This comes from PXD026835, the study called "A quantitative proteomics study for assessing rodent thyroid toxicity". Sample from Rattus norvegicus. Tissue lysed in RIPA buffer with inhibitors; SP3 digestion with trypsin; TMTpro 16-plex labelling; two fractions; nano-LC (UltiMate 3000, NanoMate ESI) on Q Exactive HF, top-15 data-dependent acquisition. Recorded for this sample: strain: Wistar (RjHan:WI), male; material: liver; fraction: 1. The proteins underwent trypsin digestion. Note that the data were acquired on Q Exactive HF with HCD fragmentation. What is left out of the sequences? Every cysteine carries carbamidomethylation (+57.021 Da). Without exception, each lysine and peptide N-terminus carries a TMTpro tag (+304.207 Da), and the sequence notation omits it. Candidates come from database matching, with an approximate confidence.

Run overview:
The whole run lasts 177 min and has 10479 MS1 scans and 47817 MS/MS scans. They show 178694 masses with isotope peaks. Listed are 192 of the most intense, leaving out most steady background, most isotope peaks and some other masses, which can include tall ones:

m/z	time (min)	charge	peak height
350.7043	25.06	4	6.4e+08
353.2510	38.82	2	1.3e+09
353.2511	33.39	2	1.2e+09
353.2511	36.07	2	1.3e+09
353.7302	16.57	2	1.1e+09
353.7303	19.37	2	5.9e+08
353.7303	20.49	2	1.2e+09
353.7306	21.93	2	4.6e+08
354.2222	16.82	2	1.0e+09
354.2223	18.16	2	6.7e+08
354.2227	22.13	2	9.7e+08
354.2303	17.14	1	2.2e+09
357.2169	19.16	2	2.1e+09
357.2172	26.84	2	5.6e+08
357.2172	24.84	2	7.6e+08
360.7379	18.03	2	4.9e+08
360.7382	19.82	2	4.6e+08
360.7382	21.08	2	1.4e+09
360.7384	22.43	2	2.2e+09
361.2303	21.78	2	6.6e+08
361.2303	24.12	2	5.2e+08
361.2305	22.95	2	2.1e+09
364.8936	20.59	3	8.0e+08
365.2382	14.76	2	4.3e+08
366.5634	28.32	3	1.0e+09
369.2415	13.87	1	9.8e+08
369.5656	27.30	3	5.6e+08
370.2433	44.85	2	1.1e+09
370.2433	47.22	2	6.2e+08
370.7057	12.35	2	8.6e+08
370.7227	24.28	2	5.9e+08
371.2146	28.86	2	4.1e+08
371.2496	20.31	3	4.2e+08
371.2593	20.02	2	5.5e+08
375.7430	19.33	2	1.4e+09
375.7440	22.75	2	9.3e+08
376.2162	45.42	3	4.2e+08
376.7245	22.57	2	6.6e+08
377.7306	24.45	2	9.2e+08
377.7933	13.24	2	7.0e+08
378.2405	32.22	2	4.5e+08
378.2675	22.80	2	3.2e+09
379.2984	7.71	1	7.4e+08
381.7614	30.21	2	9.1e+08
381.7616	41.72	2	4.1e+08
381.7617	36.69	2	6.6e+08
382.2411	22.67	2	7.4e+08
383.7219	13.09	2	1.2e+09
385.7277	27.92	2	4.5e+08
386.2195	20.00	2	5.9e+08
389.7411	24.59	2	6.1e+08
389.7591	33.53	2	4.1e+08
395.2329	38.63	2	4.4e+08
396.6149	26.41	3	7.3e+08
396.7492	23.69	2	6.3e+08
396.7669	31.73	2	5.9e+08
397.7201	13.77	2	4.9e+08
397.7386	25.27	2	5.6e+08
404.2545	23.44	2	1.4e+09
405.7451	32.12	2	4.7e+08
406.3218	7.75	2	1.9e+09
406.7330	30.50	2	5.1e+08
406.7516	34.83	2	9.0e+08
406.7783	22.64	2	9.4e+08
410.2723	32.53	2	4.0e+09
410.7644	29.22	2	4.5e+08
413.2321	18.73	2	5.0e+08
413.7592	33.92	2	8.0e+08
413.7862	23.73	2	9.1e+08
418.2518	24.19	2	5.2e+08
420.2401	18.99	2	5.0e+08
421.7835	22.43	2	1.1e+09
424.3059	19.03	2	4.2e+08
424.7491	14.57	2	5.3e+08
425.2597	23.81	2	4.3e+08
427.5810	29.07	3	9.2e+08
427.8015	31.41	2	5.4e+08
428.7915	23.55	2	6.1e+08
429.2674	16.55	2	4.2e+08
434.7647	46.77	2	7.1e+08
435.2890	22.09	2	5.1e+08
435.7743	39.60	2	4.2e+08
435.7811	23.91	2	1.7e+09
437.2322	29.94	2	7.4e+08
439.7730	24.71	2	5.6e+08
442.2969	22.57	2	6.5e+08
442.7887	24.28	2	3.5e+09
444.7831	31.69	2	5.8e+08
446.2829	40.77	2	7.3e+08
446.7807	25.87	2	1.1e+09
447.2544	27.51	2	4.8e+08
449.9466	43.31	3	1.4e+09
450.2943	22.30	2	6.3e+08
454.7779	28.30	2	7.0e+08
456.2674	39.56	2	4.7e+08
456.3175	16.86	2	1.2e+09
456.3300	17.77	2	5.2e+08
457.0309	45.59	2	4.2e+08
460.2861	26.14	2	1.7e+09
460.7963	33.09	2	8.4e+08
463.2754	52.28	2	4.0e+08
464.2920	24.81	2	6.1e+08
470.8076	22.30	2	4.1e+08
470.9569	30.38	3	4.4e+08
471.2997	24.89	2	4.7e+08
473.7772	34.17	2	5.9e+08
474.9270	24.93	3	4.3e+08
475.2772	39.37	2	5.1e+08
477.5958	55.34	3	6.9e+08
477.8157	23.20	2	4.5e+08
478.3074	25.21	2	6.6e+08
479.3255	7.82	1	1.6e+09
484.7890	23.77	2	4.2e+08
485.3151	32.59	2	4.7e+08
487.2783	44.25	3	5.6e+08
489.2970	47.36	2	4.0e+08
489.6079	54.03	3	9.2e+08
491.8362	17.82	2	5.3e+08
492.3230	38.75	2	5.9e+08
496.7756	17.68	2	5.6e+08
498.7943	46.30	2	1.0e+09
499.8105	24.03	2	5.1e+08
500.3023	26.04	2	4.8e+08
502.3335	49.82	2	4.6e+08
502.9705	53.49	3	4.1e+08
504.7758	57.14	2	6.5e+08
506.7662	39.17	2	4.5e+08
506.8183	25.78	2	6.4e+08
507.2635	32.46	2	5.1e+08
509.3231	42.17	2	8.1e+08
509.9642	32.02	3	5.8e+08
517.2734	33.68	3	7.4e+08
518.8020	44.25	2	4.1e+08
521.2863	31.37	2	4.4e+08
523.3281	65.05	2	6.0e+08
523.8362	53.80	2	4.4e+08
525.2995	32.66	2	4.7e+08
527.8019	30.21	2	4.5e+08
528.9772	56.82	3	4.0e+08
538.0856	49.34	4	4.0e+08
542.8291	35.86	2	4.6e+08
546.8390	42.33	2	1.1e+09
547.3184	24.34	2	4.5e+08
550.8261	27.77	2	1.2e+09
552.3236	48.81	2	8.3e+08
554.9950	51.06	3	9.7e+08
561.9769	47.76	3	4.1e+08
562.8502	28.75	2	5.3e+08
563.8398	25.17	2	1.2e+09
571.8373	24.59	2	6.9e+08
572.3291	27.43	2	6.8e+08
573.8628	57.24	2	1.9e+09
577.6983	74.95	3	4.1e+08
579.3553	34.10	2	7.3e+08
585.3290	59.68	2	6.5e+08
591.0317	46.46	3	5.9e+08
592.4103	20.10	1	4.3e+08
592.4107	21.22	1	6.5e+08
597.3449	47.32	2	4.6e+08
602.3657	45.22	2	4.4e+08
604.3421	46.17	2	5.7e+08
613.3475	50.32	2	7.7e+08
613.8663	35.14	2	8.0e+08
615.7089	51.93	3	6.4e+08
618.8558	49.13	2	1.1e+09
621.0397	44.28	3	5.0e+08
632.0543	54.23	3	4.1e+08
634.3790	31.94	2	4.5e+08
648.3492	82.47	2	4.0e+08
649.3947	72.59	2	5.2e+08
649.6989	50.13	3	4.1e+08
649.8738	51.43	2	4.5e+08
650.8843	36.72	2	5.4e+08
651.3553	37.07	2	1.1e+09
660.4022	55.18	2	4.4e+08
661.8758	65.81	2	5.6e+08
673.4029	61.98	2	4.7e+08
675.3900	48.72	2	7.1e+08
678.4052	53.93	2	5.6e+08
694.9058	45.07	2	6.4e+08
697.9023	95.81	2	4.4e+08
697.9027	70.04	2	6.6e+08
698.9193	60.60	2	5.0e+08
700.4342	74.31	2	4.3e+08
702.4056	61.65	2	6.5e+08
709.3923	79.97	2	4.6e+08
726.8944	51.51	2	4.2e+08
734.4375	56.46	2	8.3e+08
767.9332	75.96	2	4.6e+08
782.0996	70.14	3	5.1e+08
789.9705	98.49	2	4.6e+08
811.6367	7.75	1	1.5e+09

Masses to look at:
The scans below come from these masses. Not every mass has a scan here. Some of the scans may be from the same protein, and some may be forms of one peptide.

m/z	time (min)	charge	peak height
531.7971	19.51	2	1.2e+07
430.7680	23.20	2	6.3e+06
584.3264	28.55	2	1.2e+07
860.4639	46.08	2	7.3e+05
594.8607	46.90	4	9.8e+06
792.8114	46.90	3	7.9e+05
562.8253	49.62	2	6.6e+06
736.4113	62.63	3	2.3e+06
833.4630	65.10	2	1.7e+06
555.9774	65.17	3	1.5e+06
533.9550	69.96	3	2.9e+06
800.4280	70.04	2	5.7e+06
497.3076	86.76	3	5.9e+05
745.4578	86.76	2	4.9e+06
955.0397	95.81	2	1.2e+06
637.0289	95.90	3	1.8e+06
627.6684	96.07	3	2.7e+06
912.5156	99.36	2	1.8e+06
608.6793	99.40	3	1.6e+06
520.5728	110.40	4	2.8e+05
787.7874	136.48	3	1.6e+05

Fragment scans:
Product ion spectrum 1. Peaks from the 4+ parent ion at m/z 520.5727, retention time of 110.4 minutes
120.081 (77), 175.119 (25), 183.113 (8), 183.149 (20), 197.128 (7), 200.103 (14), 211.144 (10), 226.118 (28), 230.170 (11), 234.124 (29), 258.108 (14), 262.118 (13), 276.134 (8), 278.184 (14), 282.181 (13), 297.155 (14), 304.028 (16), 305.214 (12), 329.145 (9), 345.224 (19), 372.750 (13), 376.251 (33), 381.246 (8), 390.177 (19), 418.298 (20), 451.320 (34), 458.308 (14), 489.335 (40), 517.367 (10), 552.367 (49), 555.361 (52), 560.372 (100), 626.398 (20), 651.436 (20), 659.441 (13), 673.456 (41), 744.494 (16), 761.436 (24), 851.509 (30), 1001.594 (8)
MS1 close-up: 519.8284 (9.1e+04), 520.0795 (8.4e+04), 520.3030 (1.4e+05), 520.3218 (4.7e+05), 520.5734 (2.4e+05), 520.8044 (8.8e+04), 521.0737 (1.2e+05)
Top hit: ALALAQEILPQAPIAVR picked at isotope +1 - 99%
What each peak is:
y1 175.12
y3 345.22
y4 458.31
y5 555.36
y5²⁺ 278.18
y6 626.40
y8 851.51
b1 376.25
b2 489.34
b3 560.37
b4 673.46
b5 744.49
b7 1001.59
LP-CO internal 183.15
AQ internal 200.10
LP internal 211.14
PQ internal 226.12
QE internal 258.11
API internal 282.18
PQA internal 297.16
AQE internal 329.15
PIAV internal 381.25
intact tag 305.21

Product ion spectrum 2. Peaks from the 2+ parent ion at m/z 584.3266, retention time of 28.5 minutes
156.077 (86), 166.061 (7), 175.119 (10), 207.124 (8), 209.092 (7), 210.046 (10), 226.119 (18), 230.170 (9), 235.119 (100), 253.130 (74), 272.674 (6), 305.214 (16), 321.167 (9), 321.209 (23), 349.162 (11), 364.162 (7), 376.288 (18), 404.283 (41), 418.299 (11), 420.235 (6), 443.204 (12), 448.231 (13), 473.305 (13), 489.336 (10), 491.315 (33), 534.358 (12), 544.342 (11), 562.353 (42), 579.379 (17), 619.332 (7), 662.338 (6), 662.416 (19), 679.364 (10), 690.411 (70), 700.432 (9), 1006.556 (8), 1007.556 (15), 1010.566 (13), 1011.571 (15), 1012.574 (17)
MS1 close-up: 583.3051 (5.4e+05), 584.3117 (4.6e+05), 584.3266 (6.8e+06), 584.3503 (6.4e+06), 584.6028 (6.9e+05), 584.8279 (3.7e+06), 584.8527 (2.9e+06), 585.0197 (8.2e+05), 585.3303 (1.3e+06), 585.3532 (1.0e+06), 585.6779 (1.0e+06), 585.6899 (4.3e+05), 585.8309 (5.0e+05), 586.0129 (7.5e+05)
Top hit: VSAQPQPH - 99%
What each peak is:
y1 156.08
y2 253.13
b1 404.28
b2 491.32
b3 562.35
b4 690.41
b7 1012.57
y2-H2O 235.12
y3-NH3 364.16
b2-H2O 473.31
b3-H2O 544.34
a1 376.29
a3 534.36
a4 662.42
QP internal 226.12
intact tag 305.21

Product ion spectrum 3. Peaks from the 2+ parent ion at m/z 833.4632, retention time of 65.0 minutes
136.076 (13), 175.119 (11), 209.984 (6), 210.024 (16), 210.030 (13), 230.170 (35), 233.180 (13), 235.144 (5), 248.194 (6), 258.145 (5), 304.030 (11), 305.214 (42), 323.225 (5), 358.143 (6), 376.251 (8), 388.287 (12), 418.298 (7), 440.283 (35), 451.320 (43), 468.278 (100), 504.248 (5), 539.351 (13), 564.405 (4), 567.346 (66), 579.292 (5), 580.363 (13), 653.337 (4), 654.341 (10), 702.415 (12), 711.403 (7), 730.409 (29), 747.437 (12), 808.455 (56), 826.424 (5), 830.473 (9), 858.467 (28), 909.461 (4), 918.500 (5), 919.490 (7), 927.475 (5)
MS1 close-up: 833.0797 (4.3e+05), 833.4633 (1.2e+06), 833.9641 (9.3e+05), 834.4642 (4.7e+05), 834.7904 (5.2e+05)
Top hit: YVYQPMEK - 99%
What each peak is:
y1 451.32
y2 580.36
y3 711.40
y4 808.46
b1 468.28
b2 567.35
b3 730.41
b4 858.47
y5-H2O 918.50
y5-NH3 919.49
a1 440.28
a2 539.35
a3 702.42
a4 830.47
PME internal 358.14
imm(Y) 136.08
intact tag 305.21

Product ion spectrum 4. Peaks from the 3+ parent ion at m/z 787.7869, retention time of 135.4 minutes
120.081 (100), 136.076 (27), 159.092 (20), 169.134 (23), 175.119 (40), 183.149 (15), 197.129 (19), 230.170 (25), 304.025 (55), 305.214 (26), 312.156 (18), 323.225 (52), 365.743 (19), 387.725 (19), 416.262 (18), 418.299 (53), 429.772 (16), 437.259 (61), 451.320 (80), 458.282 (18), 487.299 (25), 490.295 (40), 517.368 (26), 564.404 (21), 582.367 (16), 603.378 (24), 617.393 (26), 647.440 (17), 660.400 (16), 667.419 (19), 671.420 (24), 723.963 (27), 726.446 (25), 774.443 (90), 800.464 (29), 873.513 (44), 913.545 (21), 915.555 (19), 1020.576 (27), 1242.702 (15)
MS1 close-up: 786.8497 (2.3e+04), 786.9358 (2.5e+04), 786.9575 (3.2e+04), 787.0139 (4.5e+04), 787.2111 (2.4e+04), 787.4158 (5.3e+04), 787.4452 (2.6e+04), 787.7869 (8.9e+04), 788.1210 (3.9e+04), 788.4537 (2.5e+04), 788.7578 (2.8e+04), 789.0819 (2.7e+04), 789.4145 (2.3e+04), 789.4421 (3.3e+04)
Top hit: NALGNVFVSELLEALAQLR - 99%
What each peak is:
y1 175.12
y3 416.26
y4 487.30
y6 671.42
y7 800.46
y8 913.55
y11 1242.70
b2 490.30
b3 603.38
b4 660.40
b5 774.44
b6 873.51
b7 1020.58
imm(F) 120.08
intact tag 305.21

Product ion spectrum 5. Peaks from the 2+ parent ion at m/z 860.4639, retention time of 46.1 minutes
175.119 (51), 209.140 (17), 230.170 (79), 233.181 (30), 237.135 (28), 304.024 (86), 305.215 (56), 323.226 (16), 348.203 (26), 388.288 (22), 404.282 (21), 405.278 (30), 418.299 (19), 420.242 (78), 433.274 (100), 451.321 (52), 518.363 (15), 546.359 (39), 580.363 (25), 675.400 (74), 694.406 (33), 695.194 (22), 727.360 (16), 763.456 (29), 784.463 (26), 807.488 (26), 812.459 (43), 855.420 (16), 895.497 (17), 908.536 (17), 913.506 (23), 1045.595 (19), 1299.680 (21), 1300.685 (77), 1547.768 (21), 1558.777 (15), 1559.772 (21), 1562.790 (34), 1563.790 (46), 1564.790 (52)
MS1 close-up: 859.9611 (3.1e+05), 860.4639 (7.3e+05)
Top hit: DYSGQTPLHVAAR picked at isotope +1 - 80%
What each peak is:
y1 175.12
y7 763.46
y12 1299.68
b1 420.24
b4 727.36
b5 855.42
intact tag 305.22
y12 13C 1300.69

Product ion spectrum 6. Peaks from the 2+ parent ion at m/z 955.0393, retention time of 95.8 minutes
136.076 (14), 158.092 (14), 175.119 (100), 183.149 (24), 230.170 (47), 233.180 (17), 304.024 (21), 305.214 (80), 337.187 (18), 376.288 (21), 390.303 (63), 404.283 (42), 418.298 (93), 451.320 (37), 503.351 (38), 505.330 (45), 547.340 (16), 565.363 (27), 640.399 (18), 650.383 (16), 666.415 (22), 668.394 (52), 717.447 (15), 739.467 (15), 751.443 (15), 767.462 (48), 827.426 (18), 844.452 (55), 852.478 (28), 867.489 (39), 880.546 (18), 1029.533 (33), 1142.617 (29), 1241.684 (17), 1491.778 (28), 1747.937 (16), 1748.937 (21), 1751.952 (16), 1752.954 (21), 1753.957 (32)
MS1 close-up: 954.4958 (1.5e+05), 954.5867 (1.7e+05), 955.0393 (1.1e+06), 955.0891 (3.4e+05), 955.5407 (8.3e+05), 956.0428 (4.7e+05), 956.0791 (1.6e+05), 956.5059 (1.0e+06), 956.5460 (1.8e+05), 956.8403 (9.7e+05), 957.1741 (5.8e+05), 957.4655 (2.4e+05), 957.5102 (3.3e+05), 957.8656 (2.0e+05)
Top hit: LSYVLGQPGLSLSDR - 99%
What each peak is:
y1 175.12
y8 844.45
y10 1029.53
y11 1142.62
y12 1241.68
y14 1491.78
b1 418.30
b2 505.33
b3 668.39
b4 767.46
b5 880.55
y1-NH3 158.09
y8-NH3 827.43
b3-H2O 650.38
a1 390.30
a3 640.40
a4 739.47
imm(Y) 136.08
intact tag 305.21

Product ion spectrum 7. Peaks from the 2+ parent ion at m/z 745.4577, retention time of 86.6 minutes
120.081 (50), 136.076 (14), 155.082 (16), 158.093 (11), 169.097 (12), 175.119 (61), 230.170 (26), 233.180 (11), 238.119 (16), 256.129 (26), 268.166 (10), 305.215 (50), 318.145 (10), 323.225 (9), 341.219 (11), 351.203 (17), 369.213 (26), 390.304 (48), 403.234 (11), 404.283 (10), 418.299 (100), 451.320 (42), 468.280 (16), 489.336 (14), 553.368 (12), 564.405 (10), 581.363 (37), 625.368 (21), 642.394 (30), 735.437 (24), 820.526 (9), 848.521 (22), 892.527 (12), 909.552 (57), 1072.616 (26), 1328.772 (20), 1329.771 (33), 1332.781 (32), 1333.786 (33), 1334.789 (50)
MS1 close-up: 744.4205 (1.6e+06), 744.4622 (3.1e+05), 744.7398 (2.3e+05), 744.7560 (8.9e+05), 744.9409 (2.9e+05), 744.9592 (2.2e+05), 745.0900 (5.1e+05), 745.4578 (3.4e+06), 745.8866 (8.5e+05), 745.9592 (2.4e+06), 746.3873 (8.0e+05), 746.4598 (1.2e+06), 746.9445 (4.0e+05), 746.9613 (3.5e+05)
Top hit: LYPGIPASLVR - 99%
What each peak is:
y1 175.12
y6 642.39
y9 909.55
y10 1072.62
b1 418.30
b2 581.36
b4 735.44
b5 848.52
y1-NH3 158.09
y6-NH3 625.37
y9-NH3 892.53
a1 390.30
a2 553.37
a5 820.53
PG internal 155.08
PA internal 169.10
PAS-H2O internal 238.12
PAS internal 256.13
PGI internal 268.17
YPG internal 318.15
IPAS internal 369.21
PASLV internal 468.28
imm(Y) 136.08
intact tag 305.22

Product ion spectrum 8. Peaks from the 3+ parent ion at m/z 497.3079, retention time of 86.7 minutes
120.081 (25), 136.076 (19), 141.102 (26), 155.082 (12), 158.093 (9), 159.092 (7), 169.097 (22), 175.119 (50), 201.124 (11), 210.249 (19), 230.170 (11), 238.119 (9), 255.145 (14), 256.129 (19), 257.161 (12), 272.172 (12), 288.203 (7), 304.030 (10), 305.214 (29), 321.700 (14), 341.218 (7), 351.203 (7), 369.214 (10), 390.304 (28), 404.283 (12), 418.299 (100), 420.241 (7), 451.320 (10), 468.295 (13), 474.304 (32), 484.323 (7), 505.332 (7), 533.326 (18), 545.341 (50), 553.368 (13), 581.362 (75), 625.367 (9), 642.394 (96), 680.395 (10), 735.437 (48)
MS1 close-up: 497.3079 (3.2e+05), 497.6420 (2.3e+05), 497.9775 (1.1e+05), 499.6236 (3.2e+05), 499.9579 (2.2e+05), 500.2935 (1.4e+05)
Same neutral mass as scan 7, at another charge and at about the same time. Shared peaks include scan 7's b1, b2, b4, y1 and y6.
Top hit: LYPGIPASLVR - 99%
What each peak is:
y1 175.12
y4 474.30
y5 545.34
y6 642.39
y6²⁺ 321.70
b1 418.30
b2 581.36
b4 735.44
y1-NH3 158.09
y2-NH3 257.16
y6-NH3 625.37
a1 390.30
a2 553.37
PA-CO internal 141.10
PG internal 155.08
PA internal 169.10
SL internal 201.12
PAS-H2O internal 238.12
PAS internal 256.13
IPAS internal 369.21
imm(Y) 136.08
intact tag 305.21

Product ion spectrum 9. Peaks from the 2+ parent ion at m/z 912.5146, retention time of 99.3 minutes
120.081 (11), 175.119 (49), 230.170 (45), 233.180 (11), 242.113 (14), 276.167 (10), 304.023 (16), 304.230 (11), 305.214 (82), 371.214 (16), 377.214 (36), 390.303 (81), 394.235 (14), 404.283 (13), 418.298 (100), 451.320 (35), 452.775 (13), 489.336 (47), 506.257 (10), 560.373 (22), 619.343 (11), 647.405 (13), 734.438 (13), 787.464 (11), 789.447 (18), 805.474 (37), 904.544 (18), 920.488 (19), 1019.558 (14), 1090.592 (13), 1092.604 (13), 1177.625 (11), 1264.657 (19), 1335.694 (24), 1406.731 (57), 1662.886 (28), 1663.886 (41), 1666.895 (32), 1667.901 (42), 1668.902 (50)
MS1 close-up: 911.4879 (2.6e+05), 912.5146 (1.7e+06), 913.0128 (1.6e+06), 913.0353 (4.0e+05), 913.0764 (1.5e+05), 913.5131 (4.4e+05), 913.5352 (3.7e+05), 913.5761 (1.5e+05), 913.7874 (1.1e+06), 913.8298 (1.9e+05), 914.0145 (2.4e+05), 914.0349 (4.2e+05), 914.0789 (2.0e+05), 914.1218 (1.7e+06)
Top hit: IAASSAVMGLIETTR - 99%
What each peak is:
y1 175.12
y2 276.17
y3 377.21
y4 506.26
y5 619.34
y7 789.45
y8 920.49
y9 1019.56
y10 1090.59
y11 1177.63
y12 1264.66
y13 1335.69
y14 1406.73
b1 418.30
b2 489.34
b3 560.37
b4 647.41
b5 734.44
b6 805.47
b7 904.54
b9 1092.60
b6-H2O 787.46
a1 390.30
intact tag 305.21

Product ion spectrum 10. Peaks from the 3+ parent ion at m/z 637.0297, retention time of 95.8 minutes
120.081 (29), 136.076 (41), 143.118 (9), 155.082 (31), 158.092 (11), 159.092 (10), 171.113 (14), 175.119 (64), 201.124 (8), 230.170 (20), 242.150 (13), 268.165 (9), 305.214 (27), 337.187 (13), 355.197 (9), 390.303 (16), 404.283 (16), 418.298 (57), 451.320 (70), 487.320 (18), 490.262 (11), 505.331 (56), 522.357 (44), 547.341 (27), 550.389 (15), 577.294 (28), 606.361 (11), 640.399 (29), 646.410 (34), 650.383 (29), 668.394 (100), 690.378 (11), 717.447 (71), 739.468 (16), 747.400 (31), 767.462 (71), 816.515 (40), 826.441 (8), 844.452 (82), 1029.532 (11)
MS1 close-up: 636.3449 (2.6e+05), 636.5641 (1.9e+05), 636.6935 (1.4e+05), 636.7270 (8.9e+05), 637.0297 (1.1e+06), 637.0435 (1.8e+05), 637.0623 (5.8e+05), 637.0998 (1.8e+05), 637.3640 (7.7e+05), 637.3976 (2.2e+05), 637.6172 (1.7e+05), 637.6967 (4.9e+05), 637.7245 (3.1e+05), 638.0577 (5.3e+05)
The same neutral mass as scan 6, at another charge and at about the same time. Recurring here: that scan's b1, b2, b3, b4, y1, y8 and y10.
Top hit: LSYVLGQPGLSLSDR - 99%
What each peak is:
y1 175.12
y4 490.26
y5 577.29
y6 690.38
y7 747.40
y8 844.45
y10 1029.53
b1 418.30
b2 505.33
b3 668.39
b4 767.46
y1-NH3 158.09
y8-H2O 826.44
b2-H2O 487.32
b3-H2O 650.38
a1 390.30
a3 640.40
a4 739.47
LG-CO internal 143.12
PG internal 155.08
LG internal 171.11
LS internal 201.12
PGL internal 268.17
PGLS internal 355.20
imm(Y) 136.08
intact tag 305.21

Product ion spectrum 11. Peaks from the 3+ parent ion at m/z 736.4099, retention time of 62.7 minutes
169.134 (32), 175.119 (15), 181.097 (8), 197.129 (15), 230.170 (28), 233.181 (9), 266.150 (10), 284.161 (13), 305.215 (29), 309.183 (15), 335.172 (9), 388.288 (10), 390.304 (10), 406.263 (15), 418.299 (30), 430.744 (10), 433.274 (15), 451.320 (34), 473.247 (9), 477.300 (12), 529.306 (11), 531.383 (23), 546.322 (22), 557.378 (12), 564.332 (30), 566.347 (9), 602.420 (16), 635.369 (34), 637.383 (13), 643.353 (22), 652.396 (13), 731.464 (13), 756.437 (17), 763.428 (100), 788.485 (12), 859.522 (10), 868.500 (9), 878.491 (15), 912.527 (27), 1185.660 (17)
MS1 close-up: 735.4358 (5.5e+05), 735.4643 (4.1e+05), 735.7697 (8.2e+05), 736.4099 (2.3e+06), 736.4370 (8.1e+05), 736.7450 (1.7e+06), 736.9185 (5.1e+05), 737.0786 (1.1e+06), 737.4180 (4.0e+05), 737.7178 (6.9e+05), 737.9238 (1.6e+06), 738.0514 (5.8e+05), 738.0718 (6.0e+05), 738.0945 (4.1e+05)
Top hit: SHLVVHSNMEPDVGLLR - 45%; alternatively TSIDFPDDTLSFIK - 5%
The fragments do not clearly separate these candidates.
What each peak is, taking the likeliest candidate:
y1 175.12
y5 557.38
b2 529.31
intact tag 305.22

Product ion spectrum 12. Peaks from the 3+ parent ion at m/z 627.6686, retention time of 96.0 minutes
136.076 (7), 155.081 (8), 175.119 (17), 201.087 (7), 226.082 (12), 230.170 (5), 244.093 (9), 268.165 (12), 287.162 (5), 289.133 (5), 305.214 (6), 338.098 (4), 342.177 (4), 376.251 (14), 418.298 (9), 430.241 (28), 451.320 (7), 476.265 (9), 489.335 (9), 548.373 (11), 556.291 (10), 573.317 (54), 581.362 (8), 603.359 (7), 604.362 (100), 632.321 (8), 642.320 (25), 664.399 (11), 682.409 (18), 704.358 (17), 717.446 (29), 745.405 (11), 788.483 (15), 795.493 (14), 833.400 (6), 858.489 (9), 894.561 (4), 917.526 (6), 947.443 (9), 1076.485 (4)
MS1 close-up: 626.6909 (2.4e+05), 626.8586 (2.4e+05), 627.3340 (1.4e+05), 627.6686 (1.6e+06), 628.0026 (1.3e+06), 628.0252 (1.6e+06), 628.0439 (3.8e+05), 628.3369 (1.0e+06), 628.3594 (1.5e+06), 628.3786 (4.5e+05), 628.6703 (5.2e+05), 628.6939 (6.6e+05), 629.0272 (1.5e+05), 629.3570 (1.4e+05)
Top hit: VEALQSGGGQERGMR picked at isotope +2 - 70%
What each peak is:
y1 175.12
y7 833.40
y9 947.44
b3 604.36
b4 717.45
y2-NH3 289.13
intact tag 305.21

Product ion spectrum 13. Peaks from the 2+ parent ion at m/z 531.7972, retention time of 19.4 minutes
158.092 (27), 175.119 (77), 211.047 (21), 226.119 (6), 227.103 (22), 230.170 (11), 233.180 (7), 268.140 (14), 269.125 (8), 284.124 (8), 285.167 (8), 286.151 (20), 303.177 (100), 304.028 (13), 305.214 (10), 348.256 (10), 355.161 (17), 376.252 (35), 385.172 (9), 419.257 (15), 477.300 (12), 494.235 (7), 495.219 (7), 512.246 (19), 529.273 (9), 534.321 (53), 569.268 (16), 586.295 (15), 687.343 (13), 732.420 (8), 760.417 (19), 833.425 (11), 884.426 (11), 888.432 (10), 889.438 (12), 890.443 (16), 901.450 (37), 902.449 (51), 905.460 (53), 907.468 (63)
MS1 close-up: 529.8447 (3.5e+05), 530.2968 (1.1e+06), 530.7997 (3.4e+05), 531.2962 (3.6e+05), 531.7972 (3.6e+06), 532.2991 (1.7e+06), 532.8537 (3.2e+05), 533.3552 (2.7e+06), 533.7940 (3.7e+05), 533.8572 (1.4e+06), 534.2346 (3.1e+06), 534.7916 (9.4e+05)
Top hit: ATGPEQR - 99%
What each peak is:
y1 175.12
y2 303.18
y4 529.27
y5 586.30
y6 687.34
b1 376.25
b2 477.30
b3 534.32
b5 760.42
y1-NH3 158.09
y2-H2O 285.17
y2-NH3 286.15
y4-NH3 512.25
y5-NH3 569.27
a1 348.26
a5 732.42
PE internal 227.10
GPE internal 284.12
PEQ internal 355.16
TGPE internal 385.17
intact tag 305.21

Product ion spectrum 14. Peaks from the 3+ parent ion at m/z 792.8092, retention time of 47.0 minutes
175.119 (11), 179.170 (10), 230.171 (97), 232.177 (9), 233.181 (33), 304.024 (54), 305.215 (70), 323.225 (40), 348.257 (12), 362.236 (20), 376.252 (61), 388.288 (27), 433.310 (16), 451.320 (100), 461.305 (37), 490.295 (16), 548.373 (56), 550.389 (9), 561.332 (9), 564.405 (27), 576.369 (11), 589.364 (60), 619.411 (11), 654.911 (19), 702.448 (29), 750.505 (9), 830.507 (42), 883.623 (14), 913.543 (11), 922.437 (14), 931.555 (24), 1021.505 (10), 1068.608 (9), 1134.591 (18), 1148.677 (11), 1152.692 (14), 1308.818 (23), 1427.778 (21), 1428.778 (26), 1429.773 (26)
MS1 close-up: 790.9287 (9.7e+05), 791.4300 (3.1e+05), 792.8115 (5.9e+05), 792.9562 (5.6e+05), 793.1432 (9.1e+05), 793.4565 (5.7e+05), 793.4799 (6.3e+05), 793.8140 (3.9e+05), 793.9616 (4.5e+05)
Top hit: GVQLQTHPNVDKK - 99%
What each peak is:
y1 451.32
y2 883.62
y6 1308.82
y6²⁺ 654.91
b1 362.24
b2 461.31
b3 589.36
b4 702.45
b5 830.51
b6 931.56
b7 1068.61
b6-H2O 913.54
a2 433.31
intact tag 305.22
Looks chimeric with: ANACNSVIK/2 at m/z 792.96, with b2 490.30, b3 561.33, y2 564.41, y4 750.51, b6 922.44, b7 1021.51, b8 1134.59

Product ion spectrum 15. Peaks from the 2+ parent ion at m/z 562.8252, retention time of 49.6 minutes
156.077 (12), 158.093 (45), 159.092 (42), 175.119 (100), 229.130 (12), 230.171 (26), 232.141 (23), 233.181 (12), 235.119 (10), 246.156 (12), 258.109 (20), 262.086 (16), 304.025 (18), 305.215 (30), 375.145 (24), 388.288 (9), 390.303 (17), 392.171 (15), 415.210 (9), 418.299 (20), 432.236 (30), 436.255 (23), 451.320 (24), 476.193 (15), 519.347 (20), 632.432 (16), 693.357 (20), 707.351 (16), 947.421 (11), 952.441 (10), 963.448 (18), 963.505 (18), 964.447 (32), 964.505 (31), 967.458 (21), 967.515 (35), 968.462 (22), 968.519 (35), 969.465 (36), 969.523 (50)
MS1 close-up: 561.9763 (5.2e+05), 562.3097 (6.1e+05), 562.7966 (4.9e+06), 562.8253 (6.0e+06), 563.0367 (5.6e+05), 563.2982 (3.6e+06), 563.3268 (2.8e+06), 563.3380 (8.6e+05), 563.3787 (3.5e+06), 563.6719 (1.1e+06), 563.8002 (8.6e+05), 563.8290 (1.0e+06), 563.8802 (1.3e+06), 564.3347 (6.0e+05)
Top hit: ITLTCGR - 99%
What each peak is:
y1 175.12
y2 232.14
y3 392.17
y6 707.35
b1 418.30
b2 519.35
b3 632.43
y1-NH3 158.09
y3-NH3 375.15
y4-NH3 476.19
a1 390.30
intact tag 305.22

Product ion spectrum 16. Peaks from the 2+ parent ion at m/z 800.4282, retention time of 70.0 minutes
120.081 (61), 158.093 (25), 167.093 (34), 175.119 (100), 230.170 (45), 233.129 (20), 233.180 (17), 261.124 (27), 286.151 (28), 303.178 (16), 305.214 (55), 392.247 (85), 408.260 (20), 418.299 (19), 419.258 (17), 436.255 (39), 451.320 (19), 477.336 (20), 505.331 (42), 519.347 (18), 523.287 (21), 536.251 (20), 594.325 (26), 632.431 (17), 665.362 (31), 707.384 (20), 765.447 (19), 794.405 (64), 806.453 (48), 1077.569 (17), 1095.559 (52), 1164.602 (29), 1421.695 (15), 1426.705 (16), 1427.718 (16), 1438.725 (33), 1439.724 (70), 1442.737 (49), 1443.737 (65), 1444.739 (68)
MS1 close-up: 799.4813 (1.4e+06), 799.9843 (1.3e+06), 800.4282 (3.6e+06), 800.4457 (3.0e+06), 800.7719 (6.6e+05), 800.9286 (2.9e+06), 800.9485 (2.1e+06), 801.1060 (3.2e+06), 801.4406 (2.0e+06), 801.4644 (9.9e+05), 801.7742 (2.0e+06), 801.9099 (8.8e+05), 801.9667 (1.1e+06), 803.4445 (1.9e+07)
Top hit: MSAAEVGTFVQR - 99%
What each peak is:
y1 175.12
y2 303.18
y6 707.38
y7 806.45
y10 1077.57
y11 1164.60
b1 436.26
b2 523.29
b3 594.33
b4 665.36
b5 794.41
y1-NH3 158.09
y2-NH3 286.15
a1 408.26
imm(F) 120.08
intact tag 305.21

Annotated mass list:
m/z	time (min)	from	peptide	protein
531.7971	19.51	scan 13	ATGPEQR	Aspg
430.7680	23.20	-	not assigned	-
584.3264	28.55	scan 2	VSAQPQPH	Aspg
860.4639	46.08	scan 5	DYSGQTPLHVAAR picked at isotope +1 (uncertain)	Aspg, if the peptide is right
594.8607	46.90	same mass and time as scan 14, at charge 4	GVQLQTHPNVDKK	Arcn1
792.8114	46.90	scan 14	GVQLQTHPNVDKK	Arcn1
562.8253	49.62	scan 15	ITLTCGR	Arcn1
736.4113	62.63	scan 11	SHLVVHSNMEPDVGLLR (only a guess)	Aspg, if the peptide is right
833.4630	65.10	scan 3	YVYQPMEK	Arcn1
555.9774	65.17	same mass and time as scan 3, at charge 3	YVYQPMEK	Arcn1
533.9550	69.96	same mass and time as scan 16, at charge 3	MSAAEVGTFVQR	Echdc2
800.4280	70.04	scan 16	MSAAEVGTFVQR	Echdc2
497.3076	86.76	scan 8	LYPGIPASLVR	Aspg
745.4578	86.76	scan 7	LYPGIPASLVR	Aspg
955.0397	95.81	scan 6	LSYVLGQPGLSLSDR	Aspg
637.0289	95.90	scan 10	LSYVLGQPGLSLSDR	Aspg
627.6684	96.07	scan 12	VEALQSGGGQERGMR picked at isotope +2 (uncertain)	Nfs1, if the peptide is right
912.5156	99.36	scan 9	IAASSAVMGLIETTR	Echdc2
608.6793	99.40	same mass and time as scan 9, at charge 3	IAASSAVMGLIETTR	Echdc2
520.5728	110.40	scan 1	ALALAQEILPQAPIAVR picked at isotope +1	Echdc2
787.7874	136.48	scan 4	NALGNVFVSELLEALAQLR	Echdc2

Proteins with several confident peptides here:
- Scans 1, 4, 9 and 16: 4 peptides of Enoyl Coenzyme A hydratase domain containing 2 (Predicted), isoform CRA_a (Echdc2, A6JYU2). These scans cover residues 58-76, 106-117, 155-169 and 228-244 of its 296 residues.
- Scans 2, 6, 7, 8, 10 and 13: 4 peptides of 60 kDa lysophospholipase (Aspg, O88202). These scans cover residues 4-10, 243-253, 334-348 and 557-564 of its 564 residues. Scans 5 and 11 may belong here too.
- Scans 3, 14 and 15: 3 peptides of Coatomer subunit delta (Arcn1, Q66H80). These scans cover residues 56-63, 282-288 and 324-336 of its 511 residues.